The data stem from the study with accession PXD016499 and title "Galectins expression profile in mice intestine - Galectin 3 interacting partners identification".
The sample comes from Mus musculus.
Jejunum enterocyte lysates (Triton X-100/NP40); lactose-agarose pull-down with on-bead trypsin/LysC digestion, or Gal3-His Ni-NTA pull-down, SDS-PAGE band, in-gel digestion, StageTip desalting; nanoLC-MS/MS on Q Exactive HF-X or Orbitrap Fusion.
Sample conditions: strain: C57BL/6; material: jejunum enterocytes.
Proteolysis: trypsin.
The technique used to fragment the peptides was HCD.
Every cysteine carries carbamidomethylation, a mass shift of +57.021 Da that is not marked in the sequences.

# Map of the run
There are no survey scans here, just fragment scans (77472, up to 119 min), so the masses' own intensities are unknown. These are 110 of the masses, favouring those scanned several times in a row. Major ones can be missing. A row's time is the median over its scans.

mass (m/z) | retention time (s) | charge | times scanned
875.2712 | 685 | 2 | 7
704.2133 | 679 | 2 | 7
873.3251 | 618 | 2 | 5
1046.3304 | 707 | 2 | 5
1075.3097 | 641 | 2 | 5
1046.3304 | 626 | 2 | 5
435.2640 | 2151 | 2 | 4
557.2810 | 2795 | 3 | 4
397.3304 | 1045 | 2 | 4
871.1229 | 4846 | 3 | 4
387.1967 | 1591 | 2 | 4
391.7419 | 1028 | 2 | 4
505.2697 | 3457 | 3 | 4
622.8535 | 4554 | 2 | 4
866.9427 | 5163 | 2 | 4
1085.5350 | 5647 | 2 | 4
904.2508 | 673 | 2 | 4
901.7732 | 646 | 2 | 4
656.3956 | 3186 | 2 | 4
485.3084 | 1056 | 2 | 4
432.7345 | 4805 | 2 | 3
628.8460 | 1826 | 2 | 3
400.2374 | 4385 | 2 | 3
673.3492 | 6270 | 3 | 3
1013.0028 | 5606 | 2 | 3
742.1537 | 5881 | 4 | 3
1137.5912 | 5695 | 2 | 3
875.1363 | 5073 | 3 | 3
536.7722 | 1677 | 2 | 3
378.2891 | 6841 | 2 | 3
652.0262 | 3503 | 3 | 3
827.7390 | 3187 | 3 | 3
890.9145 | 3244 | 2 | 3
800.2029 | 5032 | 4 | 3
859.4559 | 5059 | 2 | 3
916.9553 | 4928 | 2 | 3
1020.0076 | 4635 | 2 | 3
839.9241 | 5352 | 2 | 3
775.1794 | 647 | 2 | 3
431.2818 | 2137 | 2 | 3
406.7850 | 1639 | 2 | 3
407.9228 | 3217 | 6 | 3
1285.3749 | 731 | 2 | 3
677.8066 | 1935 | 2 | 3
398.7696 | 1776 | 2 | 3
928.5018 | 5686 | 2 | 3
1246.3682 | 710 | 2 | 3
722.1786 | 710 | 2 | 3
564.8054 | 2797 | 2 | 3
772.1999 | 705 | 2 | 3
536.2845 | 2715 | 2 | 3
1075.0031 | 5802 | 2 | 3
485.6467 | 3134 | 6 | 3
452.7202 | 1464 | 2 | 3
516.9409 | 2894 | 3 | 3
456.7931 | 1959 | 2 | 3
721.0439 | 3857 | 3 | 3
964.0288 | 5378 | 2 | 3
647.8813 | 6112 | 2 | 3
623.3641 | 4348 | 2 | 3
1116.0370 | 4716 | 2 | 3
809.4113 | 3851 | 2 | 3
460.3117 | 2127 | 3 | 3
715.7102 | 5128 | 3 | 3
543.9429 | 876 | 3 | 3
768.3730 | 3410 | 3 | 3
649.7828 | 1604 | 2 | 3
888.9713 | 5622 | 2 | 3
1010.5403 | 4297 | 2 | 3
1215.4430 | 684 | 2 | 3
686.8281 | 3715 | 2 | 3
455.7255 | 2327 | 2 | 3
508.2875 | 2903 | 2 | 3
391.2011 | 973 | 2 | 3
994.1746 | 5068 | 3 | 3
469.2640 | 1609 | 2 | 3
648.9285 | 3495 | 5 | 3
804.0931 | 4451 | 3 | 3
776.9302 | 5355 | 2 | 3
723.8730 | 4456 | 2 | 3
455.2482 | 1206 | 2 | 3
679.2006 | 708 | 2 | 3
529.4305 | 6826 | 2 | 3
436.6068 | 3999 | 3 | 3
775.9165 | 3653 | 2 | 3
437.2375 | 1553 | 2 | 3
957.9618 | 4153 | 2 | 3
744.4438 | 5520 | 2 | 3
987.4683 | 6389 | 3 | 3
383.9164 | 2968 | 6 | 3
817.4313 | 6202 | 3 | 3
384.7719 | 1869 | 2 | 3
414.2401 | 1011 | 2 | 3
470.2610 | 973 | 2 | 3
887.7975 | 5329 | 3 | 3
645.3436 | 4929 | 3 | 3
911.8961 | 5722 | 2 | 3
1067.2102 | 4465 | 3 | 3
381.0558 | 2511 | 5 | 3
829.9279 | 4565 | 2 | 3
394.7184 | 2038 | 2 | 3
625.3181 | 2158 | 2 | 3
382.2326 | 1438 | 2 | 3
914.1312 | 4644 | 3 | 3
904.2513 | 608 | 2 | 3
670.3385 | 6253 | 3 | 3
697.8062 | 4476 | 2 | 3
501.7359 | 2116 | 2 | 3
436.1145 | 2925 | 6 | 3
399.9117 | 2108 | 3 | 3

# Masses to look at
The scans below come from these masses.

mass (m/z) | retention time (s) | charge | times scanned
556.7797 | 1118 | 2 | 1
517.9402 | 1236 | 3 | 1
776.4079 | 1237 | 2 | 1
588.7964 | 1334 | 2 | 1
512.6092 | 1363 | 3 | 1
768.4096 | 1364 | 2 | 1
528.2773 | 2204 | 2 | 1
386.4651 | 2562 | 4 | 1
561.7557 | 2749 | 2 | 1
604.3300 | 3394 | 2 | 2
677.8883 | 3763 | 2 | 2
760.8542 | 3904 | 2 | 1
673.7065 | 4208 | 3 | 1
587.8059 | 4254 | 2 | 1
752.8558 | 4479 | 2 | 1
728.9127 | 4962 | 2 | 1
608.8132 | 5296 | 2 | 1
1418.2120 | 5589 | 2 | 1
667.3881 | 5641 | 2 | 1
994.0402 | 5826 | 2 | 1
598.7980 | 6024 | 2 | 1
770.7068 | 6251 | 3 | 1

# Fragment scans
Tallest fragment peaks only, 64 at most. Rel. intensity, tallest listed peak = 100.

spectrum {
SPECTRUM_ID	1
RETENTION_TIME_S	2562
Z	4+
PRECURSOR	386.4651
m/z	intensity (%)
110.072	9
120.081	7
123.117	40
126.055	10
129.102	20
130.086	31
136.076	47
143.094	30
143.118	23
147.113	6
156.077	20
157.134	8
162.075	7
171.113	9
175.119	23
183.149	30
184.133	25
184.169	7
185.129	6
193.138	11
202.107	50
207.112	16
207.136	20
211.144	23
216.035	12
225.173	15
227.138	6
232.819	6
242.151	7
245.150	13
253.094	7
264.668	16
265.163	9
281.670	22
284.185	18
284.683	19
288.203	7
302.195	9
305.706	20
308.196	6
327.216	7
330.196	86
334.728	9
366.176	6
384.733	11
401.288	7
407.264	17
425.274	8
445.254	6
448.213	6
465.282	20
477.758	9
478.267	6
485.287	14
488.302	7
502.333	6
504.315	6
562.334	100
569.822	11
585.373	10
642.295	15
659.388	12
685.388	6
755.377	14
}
Top candidate: AYGLALAKLGHASDR
Posterior probability: 90%
Interpreted peaks:
* 175.119 = y1
* 448.213 = y4
* 642.295 = y6
* 755.377 = y7
* 477.758 = y9++
* 569.822 = y11++
* 207.112 = a2
* 110.072 = immonium H
* 136.076 = immonium Y

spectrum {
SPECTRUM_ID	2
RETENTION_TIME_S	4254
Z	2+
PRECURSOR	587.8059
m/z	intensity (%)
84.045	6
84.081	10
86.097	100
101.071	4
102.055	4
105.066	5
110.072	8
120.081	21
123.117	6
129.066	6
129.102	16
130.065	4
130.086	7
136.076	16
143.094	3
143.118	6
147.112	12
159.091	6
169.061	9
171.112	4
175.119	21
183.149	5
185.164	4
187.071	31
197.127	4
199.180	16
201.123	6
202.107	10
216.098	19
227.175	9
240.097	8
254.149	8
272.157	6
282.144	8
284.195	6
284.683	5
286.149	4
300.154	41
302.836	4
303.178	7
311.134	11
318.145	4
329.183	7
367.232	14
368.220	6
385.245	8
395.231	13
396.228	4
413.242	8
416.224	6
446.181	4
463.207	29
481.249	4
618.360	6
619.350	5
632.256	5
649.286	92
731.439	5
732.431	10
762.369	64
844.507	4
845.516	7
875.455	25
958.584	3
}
Top candidate: EGLLLWCQR
Posterior probability: 99%
Interpreted peaks:
* 175.119 = y1
* 303.178 = y2
* 463.207 = y3
* 649.286 = y4
* 762.369 = y5
* 875.455 = y6
* 187.071 = b2
* 300.154 = b3
* 413.242 = b4
* 286.149 = y2-NH3
* 446.181 = y3-NH3
* 632.256 = y4-NH3
* 169.061 = b2-H2O
* 282.144 = b3-H2O
* 395.231 = b4-H2O
* 102.055 = a1
* 272.157 = a3
* 385.245 = a4
* 143.118 = int(GL-CO)
* 171.112 = int(GL)
* 199.180 = int(LL-CO)
* 227.175 = int(LL)
* 284.195 = int(GLL)
* 84.045 = immonium E-H2O
* 86.097 = immonium L/I
* 101.071 = immonium Q
* 159.091 = immonium W

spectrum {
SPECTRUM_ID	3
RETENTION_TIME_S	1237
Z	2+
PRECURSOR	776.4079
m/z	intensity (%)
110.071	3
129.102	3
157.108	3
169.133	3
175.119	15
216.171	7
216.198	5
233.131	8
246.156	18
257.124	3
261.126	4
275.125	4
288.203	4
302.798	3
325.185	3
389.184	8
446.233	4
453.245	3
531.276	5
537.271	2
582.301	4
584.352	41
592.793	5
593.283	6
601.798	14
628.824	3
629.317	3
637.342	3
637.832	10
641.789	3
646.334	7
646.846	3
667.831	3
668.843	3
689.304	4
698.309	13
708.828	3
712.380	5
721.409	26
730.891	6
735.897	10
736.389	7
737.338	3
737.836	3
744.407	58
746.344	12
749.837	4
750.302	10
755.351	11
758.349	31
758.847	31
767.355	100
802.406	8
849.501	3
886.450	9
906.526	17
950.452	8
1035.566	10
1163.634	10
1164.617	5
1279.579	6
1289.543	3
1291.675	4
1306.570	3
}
Top candidate: M(+15.99)LQQEGKHPAQLR
Posterior probability: 99%
Interpreted peaks:
* 175.119 = y1
* 288.203 = y2
* 584.352 = y5
* 721.409 = y6
* 849.501 = y7
* 906.526 = y8
* 1035.566 = y9
* 1163.634 = y10
* 1291.675 = y11
* 261.126 = b2
* 389.184 = b3
* 157.108 = y1-H2O
* 637.342 = y11-H2O++
* 637.832 = y11-NH3++
* 325.185 = b3-CH4SO
* 453.245 = b4-CH4SO
* 950.452 = b8-H2O
* 233.131 = a2
* 744.407 = p-CH4SO++
* 110.071 = immonium H

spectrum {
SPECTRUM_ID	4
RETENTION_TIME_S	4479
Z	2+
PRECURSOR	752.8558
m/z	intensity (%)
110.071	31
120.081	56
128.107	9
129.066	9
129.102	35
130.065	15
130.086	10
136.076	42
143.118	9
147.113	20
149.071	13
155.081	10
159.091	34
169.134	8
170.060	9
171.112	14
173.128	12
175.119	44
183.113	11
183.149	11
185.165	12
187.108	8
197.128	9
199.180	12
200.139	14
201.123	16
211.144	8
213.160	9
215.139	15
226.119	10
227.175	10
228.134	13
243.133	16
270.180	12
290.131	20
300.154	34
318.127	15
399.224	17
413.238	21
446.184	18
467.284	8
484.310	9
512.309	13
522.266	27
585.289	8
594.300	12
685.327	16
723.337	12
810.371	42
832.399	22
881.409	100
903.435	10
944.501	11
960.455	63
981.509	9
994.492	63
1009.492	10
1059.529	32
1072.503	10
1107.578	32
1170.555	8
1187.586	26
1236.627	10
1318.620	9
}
Top candidate: WMQVGAFYPYSR
Posterior probability: 99%
Interpreted peaks:
* 175.119 = y1
* 522.266 = y4
* 685.327 = y5
* 832.399 = y6
* 903.435 = y7
* 960.455 = y8
* 1059.529 = y9
* 1187.586 = y10
* 594.300 = y10++
* 1318.620 = y11
* 318.127 = b2
* 446.184 = b3
* 1170.555 = y10-NH3
* 585.289 = y10-H2O++
* 290.131 = a2
* 228.134 = int(VGA)
* 120.081 = immonium F
* 136.076 = immonium Y
* 159.091 = immonium W
Likely interfering peptide: VGLELIASENFASR (2+), giving b3 270.180, b4 399.224, b5 512.309, y6 723.337, y7 810.371, y8 881.409, y9 994.492, y10 1107.578, y11 1236.627

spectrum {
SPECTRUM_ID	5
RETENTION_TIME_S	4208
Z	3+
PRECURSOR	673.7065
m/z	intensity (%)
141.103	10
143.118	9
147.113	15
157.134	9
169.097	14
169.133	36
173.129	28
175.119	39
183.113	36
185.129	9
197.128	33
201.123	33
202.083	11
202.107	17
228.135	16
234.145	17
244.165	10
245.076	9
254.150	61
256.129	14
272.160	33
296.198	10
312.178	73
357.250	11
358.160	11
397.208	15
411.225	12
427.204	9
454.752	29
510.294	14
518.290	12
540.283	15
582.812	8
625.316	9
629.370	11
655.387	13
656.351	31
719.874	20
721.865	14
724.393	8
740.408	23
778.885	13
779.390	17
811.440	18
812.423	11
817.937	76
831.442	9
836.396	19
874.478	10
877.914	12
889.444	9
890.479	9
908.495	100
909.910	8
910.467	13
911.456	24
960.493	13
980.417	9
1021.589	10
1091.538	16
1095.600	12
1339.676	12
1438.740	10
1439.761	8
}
Top candidate: ISALPVVDESGKVVDIYSK
Posterior probability: 99%
Interpreted peaks:
* 147.113 = y1
* 234.145 = y2
* 397.208 = y3
* 510.294 = y4
* 625.316 = y5
* 724.393 = y6
* 1095.600 = y10
* 1339.676 = y12
* 1438.740 = y13
* 719.874 = y13++
* 817.937 = y15++
* 874.478 = y16++
* 201.123 = b2
* 272.160 = b3
* 183.113 = b2-H2O
* 254.150 = b3-H2O
* 173.129 = a2
* 244.165 = a3
* 296.198 = int(PVV)
* 411.225 = int(PVVD)
Likely interfering peptide: ANTM(+15.99)SNYSLLPASLLDHR (3+), giving y1 175.119, y2 312.178, y3 427.204, y6 740.408, y7 811.440, y8 908.495

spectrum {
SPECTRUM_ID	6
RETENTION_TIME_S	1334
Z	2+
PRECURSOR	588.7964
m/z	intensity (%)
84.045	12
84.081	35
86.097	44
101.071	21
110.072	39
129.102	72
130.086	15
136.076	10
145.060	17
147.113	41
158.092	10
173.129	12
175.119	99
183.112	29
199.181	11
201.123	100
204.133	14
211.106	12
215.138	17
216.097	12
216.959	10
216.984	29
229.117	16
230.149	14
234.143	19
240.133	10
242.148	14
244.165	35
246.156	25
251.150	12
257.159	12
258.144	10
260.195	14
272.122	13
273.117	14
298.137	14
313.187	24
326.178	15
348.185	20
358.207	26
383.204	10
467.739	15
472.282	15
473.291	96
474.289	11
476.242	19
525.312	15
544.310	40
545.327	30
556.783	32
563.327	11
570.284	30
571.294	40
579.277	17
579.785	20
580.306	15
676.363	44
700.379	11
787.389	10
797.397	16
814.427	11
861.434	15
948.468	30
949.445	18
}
Top candidate: EVSGQSLQNSK
Posterior probability: 99%
Interpreted peaks:
* 147.113 = y1
* 234.143 = y2
* 348.185 = y3
* 476.242 = y4
* 676.363 = y6
* 861.434 = y8
* 948.468 = y9
* 229.117 = b2
* 129.102 = y1-H2O
* 130.086 = y1-NH3
* 787.389 = y7-NH3
* 211.106 = b2-H2O
* 298.137 = b3-H2O
* 201.123 = a2
* 579.785 = p-H2O++
* 273.117 = int(SGQ)
* 84.045 = immonium E-H2O
* 84.081 = immonium K-NH3
* 86.097 = immonium L/I
* 101.071 = immonium Q

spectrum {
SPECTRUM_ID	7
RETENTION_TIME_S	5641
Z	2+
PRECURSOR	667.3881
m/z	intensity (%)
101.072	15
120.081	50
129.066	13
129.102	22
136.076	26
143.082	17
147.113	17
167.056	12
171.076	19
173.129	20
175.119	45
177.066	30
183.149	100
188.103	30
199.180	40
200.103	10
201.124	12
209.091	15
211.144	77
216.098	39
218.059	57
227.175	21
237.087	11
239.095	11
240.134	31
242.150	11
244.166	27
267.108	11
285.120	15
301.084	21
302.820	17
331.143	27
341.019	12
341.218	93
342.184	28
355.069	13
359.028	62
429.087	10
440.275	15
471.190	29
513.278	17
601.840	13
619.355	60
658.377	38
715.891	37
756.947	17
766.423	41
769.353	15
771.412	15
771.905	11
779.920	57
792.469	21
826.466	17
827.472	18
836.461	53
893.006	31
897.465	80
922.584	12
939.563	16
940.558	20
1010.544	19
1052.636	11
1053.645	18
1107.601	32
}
Top candidate: ILPIMFPALYR
Posterior probability: 99%
Interpreted peaks:
* 175.119 = y1
* 619.355 = y5
* 766.423 = y6
* 897.465 = y7
* 1010.544 = y8
* 1107.601 = y9
* 227.175 = b2
* 199.180 = a2
* 658.377 = p-H2O++
* 342.184 = int(PIM)
* 120.081 = immonium F
* 136.076 = immonium Y

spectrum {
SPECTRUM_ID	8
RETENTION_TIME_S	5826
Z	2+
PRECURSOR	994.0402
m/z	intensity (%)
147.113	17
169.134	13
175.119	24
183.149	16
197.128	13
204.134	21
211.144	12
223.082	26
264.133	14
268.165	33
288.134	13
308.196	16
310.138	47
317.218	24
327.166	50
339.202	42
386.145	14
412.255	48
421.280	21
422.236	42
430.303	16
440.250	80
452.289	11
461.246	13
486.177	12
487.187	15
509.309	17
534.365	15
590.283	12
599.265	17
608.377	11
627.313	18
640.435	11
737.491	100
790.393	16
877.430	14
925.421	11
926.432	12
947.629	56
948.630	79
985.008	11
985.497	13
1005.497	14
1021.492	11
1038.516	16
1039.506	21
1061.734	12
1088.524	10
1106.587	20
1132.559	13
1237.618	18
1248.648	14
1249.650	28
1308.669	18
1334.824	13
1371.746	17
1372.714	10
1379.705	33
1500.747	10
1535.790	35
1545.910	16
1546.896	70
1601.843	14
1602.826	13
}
Top candidate: APVAIGVAAMSTAQMLASGLK
Posterior probability: 99%
Interpreted peaks:
* 147.113 = y1
* 317.218 = y3
* 1106.587 = y11
* 1237.618 = y12
* 1308.669 = y13
* 1379.705 = y14
* 1535.790 = y16
* 268.165 = b3
* 339.202 = b4
* 452.289 = b5
* 509.309 = b6
* 608.377 = b7

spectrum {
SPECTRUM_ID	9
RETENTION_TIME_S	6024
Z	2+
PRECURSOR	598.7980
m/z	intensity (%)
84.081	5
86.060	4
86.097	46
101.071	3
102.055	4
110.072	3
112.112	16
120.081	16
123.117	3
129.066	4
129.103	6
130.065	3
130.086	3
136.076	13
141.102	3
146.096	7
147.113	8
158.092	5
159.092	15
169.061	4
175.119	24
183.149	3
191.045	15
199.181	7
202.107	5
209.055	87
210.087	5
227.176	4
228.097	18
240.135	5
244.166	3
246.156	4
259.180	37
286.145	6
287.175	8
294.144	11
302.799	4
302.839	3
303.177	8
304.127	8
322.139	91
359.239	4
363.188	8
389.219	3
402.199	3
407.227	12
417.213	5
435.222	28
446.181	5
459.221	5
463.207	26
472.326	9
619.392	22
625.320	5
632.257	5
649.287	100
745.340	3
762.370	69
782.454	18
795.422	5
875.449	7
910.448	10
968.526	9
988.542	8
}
Against scan 2, this peptide measures about 21.98 Da heavier. Recurring here: scan 2's y1, y2, y3, y4, y5 and y6. Shifted by that mass: that scan's b2 to 209.055, b3 to 322.139, b4 to 435.222.
Top candidate: EGLLLWCQR, carrying a sodium ion in place of a proton (+21.982 Da) at an undetermined site
Posterior probability: 90%
Interpreted peaks:
* 175.119 = y1
* 303.177 = y2
* 463.207 = y3
* 649.287 = y4
* 762.370 = y5
* 875.449 = y6
* 988.542 = y7
* 209.055 = b2
* 322.139 = b3
* 435.222 = b4
* 158.092 = y1-NH3
* 286.145 = y2-NH3
* 446.181 = y3-NH3
* 632.257 = y4-NH3
* 745.340 = y5-NH3
* 191.045 = b2-H2O
* 304.127 = b3-H2O
* 417.213 = b4-H2O
* 294.144 = a3
* 407.227 = a4
* 199.181 = int(LL-CO)
* 227.176 = int(LL)
* 86.097 = immonium L/I
* 101.071 = immonium Q
* 159.092 = immonium W

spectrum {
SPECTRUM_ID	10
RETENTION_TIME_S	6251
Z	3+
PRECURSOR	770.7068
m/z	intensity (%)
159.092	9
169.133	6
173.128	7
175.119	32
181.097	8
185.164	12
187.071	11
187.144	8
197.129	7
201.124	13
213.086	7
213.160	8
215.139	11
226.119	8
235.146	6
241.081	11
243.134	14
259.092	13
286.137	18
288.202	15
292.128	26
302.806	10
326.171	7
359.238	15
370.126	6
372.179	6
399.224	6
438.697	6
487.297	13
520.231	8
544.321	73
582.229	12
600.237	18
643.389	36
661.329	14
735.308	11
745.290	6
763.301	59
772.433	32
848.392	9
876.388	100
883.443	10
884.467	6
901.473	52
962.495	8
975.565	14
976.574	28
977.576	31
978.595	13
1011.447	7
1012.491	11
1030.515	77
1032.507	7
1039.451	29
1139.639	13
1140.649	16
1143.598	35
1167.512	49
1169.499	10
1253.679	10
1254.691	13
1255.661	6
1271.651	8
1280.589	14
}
Top candidate: (+42.01)-HFDSAYLYQIEEEVGQAIR
Posterior probability: 50%
Interpreted peaks:
* 175.119 = y1
* 288.202 = y2
* 359.238 = y3
* 487.297 = y4
* 544.321 = y5
* 643.389 = y6
* 772.433 = y7
* 901.473 = y8
* 1030.515 = y9
* 1143.598 = y10
* 1271.651 = y11
* 600.237 = b5
* 763.301 = b6
* 876.388 = b7
* 438.697 = b7++
* 1039.451 = b8
* 520.231 = b8++
* 1167.512 = b9
* 1280.589 = b10
* 1012.491 = y9-H2O
* 582.229 = b5-H2O
* 745.290 = b6-H2O
* 735.308 = a6
* 848.392 = a7
* 215.139 = int(IE-CO)
* 241.081 = int(EE-H2O)
* 243.134 = int(IE)
* 259.092 = int(EE)
* 286.137 = int(EVG)
* 292.128 = int(YQ)
* 372.179 = int(IEE)

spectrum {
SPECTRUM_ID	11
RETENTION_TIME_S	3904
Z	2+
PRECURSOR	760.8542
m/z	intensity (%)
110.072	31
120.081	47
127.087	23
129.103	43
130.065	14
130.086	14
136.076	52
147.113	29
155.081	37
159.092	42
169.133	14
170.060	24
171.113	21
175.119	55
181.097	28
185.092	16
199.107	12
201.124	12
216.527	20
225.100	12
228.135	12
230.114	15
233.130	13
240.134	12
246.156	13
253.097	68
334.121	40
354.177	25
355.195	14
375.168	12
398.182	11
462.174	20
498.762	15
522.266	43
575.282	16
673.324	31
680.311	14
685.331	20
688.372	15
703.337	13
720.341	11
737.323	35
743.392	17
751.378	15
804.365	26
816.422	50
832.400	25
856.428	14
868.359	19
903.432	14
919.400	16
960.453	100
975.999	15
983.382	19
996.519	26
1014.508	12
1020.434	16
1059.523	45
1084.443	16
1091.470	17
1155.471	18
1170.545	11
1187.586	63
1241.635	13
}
Relative to scan 4, this peptide measures about 16.00 Da heavier. Shared peaks include scan 4's y1, y4, y5, y6, y7, y8, y9 and y10. Shifted by that mass: that scan's b2 to 334.121, b3 to 462.174.
Top candidate: WM(+15.99)QVGAFYPYSR
Posterior probability: 99%
Interpreted peaks:
* 175.119 = y1
* 522.266 = y4
* 685.331 = y5
* 832.400 = y6
* 903.432 = y7
* 960.453 = y8
* 1059.523 = y9
* 1187.586 = y10
* 334.121 = b2
* 462.174 = b3
* 1170.545 = y10-NH3
* 398.182 = b3-CH4SO
* 228.135 = int(VGA)
* 375.168 = int(M(+15.99)QV)
* 120.081 = immonium F
* 136.076 = immonium Y
* 159.092 = immonium W
Likely interfering peptide: IPSAVGYQPTLATDMGTM(+15.99)QER (3+), giving y6 737.323, b8 816.422, y7 868.359, y9 1084.443, y10 1155.471

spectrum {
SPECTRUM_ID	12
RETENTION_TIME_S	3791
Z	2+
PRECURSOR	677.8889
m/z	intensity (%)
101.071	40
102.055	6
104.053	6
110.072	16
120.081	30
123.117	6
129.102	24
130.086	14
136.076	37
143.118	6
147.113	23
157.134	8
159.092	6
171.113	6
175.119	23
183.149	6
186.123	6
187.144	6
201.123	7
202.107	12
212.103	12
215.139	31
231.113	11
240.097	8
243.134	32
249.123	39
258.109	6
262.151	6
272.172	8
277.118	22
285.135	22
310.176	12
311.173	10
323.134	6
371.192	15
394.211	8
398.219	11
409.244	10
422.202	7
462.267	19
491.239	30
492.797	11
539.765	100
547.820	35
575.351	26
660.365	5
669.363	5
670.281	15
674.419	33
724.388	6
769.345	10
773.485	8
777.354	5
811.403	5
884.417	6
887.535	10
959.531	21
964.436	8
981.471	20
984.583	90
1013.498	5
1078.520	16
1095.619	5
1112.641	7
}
Top candidate: LEQPNVVISLSR
Posterior probability: 99%
Interpreted peaks:
* 175.119 = y1
* 262.151 = y2
* 462.267 = y4
* 575.351 = y5
* 674.419 = y6
* 773.485 = y7
* 887.535 = y8
* 984.583 = y9
* 492.797 = y9++
* 1112.641 = y10
* 243.134 = b2
* 371.192 = b3
* 1095.619 = y10-NH3
* 547.820 = y10-H2O++
* 215.139 = a2
* 311.173 = int(PNV)
* 101.071 = immonium Q
* 102.055 = immonium E
Likely interfering peptide: EFPPCSIDVYK (2+), giving y1 147.113, b2 277.118, y2 310.176, y3 409.244, y6 724.388, y7 884.417, y8 981.471, y9 1078.520

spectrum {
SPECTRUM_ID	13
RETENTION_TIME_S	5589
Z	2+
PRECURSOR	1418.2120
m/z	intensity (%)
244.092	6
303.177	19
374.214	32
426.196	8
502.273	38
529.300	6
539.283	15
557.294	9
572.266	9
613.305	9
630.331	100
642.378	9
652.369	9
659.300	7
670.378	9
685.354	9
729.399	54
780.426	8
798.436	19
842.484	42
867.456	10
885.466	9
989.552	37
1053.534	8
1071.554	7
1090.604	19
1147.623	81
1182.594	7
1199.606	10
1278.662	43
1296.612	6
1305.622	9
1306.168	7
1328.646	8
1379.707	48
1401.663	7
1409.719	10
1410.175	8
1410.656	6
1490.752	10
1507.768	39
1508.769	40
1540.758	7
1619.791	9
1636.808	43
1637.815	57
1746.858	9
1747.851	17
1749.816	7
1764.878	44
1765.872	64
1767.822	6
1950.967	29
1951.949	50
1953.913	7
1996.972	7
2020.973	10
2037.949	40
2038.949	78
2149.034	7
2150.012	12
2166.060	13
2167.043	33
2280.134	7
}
Top candidate: LLGEGSLQSWQEQTMGTFLVQQAQR
Posterior probability: 99%
Interpreted peaks:
* 303.177 = y2
* 374.214 = y3
* 502.273 = y4
* 630.331 = y5
* 729.399 = y6
* 842.484 = y7
* 989.552 = y8
* 1090.604 = y9
* 1147.623 = y10
* 1278.662 = y11
* 1379.707 = y12
* 1507.768 = y13
* 1636.808 = y14
* 1764.878 = y15
* 1950.967 = y16
* 2166.060 = y18
* 557.294 = b6
* 670.378 = b7
* 798.436 = b8
* 885.466 = b9
* 1071.554 = b10
* 1199.606 = b11
* 1328.646 = b12
* 613.305 = y5-NH3
* 1490.752 = y13-NH3
* 1619.791 = y14-NH3
* 1746.858 = y15-H2O
* 1747.851 = y15-NH3
* 2020.973 = y17-NH3
* 1296.612 = y23-NH3++
* 539.283 = b6-H2O
* 652.369 = b7-H2O
* 780.426 = b8-H2O
* 867.456 = b9-H2O
* 1053.534 = b10-H2O
* 529.300 = a6
* 642.378 = a7
* 244.092 = int(GEG)
* 1508.769 = y13 13C
* 1637.815 = y14 13C
* 1765.872 = y15 13C

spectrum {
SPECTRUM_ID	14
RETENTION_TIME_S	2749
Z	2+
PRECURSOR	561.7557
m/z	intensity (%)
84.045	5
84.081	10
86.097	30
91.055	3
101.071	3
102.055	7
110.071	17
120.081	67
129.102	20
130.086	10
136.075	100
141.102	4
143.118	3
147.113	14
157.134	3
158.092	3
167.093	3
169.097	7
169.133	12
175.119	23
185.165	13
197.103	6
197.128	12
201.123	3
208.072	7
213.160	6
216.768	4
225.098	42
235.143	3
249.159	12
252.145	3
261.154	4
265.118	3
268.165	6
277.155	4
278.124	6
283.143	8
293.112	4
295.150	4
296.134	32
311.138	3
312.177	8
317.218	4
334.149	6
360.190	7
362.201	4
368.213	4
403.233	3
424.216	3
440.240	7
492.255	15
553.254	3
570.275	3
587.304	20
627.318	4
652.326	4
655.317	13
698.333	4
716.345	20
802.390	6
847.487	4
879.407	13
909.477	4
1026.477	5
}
Top candidate: no reliable match

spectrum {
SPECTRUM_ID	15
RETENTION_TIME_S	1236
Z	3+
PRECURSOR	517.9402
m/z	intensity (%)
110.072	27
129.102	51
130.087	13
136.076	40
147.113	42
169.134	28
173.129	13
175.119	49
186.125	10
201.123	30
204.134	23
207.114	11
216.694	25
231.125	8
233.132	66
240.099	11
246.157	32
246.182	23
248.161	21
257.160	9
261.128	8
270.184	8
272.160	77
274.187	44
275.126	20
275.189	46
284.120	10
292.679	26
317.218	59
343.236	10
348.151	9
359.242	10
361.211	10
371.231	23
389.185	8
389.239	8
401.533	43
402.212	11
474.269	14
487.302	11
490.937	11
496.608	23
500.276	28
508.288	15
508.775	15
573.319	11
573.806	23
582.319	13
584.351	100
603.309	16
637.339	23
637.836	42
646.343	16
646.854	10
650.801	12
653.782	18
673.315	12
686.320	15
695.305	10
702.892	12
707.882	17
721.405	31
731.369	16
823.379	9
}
Same neutral mass as scan 3, in a different charge state and at about the same time. Recurring here: that scan's b2, b3, y1, y5 and y6.
Top candidate: M(+15.99)LQQEGKHPAQLR
Posterior probability: 99%
Interpreted peaks:
* 175.119 = y1
* 487.302 = y4
* 584.351 = y5
* 292.679 = y5++
* 721.405 = y6
* 361.211 = y6++
* 582.319 = y10++
* 646.343 = y11++
* 702.892 = y12++
* 261.128 = b2
* 389.185 = b3
* 573.319 = y10-H2O++
* 573.806 = y10-NH3++
* 637.339 = y11-H2O++
* 637.836 = y11-NH3++
* 233.132 = a2
* 496.608 = p-CH4SO+++
* 110.072 = immonium H
Likely interfering peptide: HHYEQQQEDLAR (3+), giving y2 246.157, b2 275.126, y3 359.242, y4 474.269, y5 603.309, y6 731.369

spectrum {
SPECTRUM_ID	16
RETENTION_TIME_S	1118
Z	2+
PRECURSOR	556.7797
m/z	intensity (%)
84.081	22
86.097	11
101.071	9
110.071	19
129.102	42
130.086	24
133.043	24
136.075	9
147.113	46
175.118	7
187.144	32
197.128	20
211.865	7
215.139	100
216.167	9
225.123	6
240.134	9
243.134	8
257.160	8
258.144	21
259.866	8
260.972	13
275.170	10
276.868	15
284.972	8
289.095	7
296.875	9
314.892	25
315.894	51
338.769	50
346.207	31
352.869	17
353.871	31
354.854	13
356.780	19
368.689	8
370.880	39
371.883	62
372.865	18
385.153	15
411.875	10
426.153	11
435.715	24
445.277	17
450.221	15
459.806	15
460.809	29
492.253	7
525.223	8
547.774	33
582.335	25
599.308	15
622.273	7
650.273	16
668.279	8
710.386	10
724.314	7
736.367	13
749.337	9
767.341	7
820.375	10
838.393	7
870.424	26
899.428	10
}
Top candidate: EICQHVAQK
Posterior probability: 99%
Interpreted peaks:
* 147.113 = y1
* 275.170 = y2
* 346.207 = y3
* 445.277 = y4
* 582.335 = y5
* 710.386 = y6
* 870.424 = y7
* 435.715 = y7++
* 492.253 = y8++
* 243.134 = b2
* 668.279 = b5
* 767.341 = b6
* 838.393 = b7
* 129.102 = y1-H2O
* 130.086 = y1-NH3
* 257.160 = y2-H2O
* 258.144 = y2-NH3
* 225.123 = b2-H2O
* 385.153 = b3-H2O
* 650.273 = b5-H2O
* 749.337 = b6-H2O
* 820.375 = b7-H2O
* 215.139 = a2
* 547.774 = p-H2O++
* 289.095 = int(CQ)
* 426.153 = int(CQH)
* 525.223 = int(CQHV)
* 84.081 = immonium K-NH3
* 86.097 = immonium L/I
* 101.071 = immonium Q
* 110.071 = immonium H
* 133.043 = immonium C(cam)

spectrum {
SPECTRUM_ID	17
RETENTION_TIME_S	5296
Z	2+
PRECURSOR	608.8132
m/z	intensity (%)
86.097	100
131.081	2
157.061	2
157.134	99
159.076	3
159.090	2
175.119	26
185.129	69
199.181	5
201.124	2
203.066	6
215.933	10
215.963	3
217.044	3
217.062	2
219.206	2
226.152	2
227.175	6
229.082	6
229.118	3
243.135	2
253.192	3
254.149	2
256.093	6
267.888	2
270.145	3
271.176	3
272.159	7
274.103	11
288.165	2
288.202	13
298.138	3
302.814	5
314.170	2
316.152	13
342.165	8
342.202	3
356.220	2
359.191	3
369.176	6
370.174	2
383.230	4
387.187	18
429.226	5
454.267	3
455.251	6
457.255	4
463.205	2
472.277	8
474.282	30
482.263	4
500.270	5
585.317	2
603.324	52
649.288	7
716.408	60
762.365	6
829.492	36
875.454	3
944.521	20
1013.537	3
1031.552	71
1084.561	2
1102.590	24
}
Top candidate: (+42.01)-EGLLLWCQR
Posterior probability: 35%
Interpreted peaks:
* 175.119 = y1
* 463.205 = y3
* 649.288 = y4
* 762.365 = y5
* 875.454 = y6
* 229.082 = b2
* 342.165 = b3
* 455.251 = b4
* 314.170 = a3
* 86.097 = immonium L/I
* 159.090 = immonium W

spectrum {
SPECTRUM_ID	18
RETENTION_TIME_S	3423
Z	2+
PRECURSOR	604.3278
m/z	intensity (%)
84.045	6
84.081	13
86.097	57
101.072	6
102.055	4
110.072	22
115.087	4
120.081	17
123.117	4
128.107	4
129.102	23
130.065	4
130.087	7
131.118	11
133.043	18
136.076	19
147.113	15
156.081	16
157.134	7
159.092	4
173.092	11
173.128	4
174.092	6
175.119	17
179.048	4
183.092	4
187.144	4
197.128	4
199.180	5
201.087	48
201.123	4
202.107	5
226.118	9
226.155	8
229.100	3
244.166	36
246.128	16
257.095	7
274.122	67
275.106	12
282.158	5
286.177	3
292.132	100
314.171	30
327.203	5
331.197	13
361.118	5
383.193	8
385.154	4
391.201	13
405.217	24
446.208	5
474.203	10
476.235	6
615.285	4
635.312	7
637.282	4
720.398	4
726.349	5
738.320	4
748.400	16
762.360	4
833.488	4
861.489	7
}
Top candidate: (+42.01)-EWAHATIIPK
Posterior probability: 30%
Interpreted peaks:
* 147.113 = y1
* 244.166 = y2
* 637.282 = b5
* 738.320 = b6
* 129.102 = y1-H2O
* 130.087 = y1-NH3
* 226.155 = y2-H2O
* 833.488 = y8-NH3
* 84.045 = immonium E-H2O
* 84.081 = immonium K-NH3
* 86.097 = immonium L/I
* 102.055 = immonium E
* 110.072 = immonium H
* 159.092 = immonium W

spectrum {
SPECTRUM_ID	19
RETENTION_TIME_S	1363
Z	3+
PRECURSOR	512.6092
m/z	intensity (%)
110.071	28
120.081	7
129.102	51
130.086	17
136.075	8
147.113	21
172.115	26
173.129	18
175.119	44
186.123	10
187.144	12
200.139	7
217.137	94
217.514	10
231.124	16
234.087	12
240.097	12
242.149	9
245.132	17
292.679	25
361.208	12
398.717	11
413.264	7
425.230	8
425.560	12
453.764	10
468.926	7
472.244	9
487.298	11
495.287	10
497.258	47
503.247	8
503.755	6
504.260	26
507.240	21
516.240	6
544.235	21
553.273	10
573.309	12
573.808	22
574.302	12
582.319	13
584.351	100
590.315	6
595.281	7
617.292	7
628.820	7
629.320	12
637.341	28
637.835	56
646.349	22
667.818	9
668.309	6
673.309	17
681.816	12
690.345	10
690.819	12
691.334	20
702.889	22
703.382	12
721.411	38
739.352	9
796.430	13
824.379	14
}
Against scan 15, the neutral mass is about 15.99 Da lighter. Shared peaks include that scan's y4, y5, y5++, y6, y6++, y10++, y11++ and y12++. Shifted by that mass: scan 15's b2 to 245.132.
Top candidate: MLQQEGKHPAQLR
Posterior probability: 99%
Interpreted peaks:
* 175.119 = y1
* 487.298 = y4
* 584.351 = y5
* 292.679 = y5++
* 721.411 = y6
* 361.208 = y6++
* 453.764 = y8++
* 582.319 = y10++
* 646.349 = y11++
* 702.889 = y12++
* 468.926 = y12+++
* 245.132 = b2
* 573.309 = y10-H2O++
* 573.808 = y10-NH3++
* 637.341 = y11-H2O++
* 637.835 = y11-NH3++
* 217.137 = a2
* 186.123 = int(GK)
* 242.149 = int(LQ)
* 110.071 = immonium H

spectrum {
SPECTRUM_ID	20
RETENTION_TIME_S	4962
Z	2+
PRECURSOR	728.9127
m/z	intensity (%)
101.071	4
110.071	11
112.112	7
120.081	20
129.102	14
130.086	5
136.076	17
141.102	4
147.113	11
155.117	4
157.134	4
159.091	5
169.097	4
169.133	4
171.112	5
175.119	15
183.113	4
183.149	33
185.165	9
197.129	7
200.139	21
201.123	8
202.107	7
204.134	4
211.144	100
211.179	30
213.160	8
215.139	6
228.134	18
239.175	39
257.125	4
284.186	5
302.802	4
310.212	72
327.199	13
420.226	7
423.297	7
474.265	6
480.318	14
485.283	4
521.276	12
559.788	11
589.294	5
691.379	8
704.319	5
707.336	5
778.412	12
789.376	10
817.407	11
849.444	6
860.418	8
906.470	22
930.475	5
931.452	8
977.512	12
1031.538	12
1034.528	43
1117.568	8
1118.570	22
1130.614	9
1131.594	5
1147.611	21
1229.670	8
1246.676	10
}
Top candidate: (+26.02)-IAVIGAGASGLTCIK
Posterior probability: 85%
Interpreted peaks:
* 147.113 = y1
* 420.226 = y3
* 521.276 = y4
* 691.379 = y6
* 778.412 = y7
* 849.444 = y8
* 906.470 = y9
* 977.512 = y10
* 1034.528 = y11
* 1147.611 = y12
* 1246.676 = y13
* 211.144 = b2
* 310.212 = b3
* 423.297 = b4
* 480.318 = b5
* 129.102 = y1-H2O
* 130.086 = y1-NH3
* 112.112 = a1
* 183.149 = a2
* 171.112 = int(AV)
* 185.165 = int(VI-CO)
* 197.129 = int(LT-H2O)
* 213.160 = int(VI)
* 215.139 = int(LT)
* 257.125 = int(GAGA)

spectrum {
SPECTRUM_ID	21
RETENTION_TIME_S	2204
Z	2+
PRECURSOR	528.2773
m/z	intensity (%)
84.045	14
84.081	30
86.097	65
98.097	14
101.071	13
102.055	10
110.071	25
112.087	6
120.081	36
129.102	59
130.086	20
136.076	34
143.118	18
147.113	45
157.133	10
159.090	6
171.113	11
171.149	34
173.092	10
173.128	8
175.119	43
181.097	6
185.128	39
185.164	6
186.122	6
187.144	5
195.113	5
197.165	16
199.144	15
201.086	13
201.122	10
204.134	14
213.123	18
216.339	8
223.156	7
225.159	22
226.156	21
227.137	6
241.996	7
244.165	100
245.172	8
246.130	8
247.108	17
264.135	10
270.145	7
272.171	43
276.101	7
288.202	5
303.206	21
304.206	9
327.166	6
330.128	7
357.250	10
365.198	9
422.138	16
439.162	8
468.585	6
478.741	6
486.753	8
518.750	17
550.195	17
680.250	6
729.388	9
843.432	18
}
Top candidate: unknown

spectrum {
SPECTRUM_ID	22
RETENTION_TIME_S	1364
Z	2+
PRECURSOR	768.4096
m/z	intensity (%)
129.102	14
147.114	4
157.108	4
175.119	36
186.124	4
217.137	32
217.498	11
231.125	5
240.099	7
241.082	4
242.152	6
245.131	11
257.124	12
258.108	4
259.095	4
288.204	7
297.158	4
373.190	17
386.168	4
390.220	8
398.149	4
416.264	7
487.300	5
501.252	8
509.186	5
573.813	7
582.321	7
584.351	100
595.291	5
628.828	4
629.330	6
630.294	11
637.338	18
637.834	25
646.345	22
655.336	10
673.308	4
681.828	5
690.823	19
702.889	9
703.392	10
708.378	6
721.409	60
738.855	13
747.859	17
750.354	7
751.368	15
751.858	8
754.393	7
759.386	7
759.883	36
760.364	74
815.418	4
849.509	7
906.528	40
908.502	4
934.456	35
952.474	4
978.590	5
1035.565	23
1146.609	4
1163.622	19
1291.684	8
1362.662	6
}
The same neutral mass as scan 19, at another charge and at about the same time. Recurring here: that scan's b2, y1, y4, y5, y6, y10++, y11++ and y12++.
Top candidate: MLQQEGKHPAQLR
Posterior probability: 99%
Interpreted peaks:
* 175.119 = y1
* 288.204 = y2
* 416.264 = y3
* 487.300 = y4
* 584.351 = y5
* 721.409 = y6
* 849.509 = y7
* 906.528 = y8
* 1035.565 = y9
* 1163.622 = y10
* 582.321 = y10++
* 1291.684 = y11
* 646.345 = y11++
* 702.889 = y12++
* 245.131 = b2
* 373.190 = b3
* 501.252 = b4
* 630.294 = b5
* 815.418 = b7
* 952.474 = b8
* 157.108 = y1-H2O
* 1146.609 = y10-NH3
* 573.813 = y10-NH3++
* 637.338 = y11-H2O++
* 637.834 = y11-NH3++
* 934.456 = b8-H2O
* 217.137 = a2
* 759.883 = p-NH3++
* 186.124 = int(GK)
* 240.099 = int(QE-H2O)
* 242.152 = int(LQ)
* 257.124 = int(QQ)
* 258.108 = int(QE)
* 297.158 = int(PAQ)
* 386.168 = int(QQE)
* 703.392 = y12++ 13C

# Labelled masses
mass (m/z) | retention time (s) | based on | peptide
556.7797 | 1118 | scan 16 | EICQHVAQK
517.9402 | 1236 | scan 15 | M(+15.99)LQQEGKHPAQLR
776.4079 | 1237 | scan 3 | M(+15.99)LQQEGKHPAQLR
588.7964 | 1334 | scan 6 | EVSGQSLQNSK
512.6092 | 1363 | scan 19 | MLQQEGKHPAQLR
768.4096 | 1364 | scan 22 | MLQQEGKHPAQLR
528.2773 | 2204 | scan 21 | not assigned
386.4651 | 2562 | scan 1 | AYGLALAKLGHASDR
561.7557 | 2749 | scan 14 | not assigned
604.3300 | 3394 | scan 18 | (+42.01)-EWAHATIIPK (only a guess)
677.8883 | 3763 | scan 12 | LEQPNVVISLSR
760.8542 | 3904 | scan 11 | WM(+15.99)QVGAFYPYSR
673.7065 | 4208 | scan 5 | ISALPVVDESGKVVDIYSK
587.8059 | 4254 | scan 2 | EGLLLWCQR
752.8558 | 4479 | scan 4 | WMQVGAFYPYSR
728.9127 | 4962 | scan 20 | (+26.02)-IAVIGAGASGLTCIK
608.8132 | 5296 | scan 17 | (+42.01)-EGLLLWCQR (only a guess)
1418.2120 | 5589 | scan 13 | LLGEGSLQSWQEQTMGTFLVQQAQR
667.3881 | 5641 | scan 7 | ILPIMFPALYR
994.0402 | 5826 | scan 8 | APVAIGVAAMSTAQMLASGLK
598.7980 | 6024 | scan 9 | EGLLLWCQR, carrying a sodium ion in place of a proton (+21.982 Da) at an undetermined site
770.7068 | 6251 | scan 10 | (+42.01)-HFDSAYLYQIEEEVGQAIR (uncertain)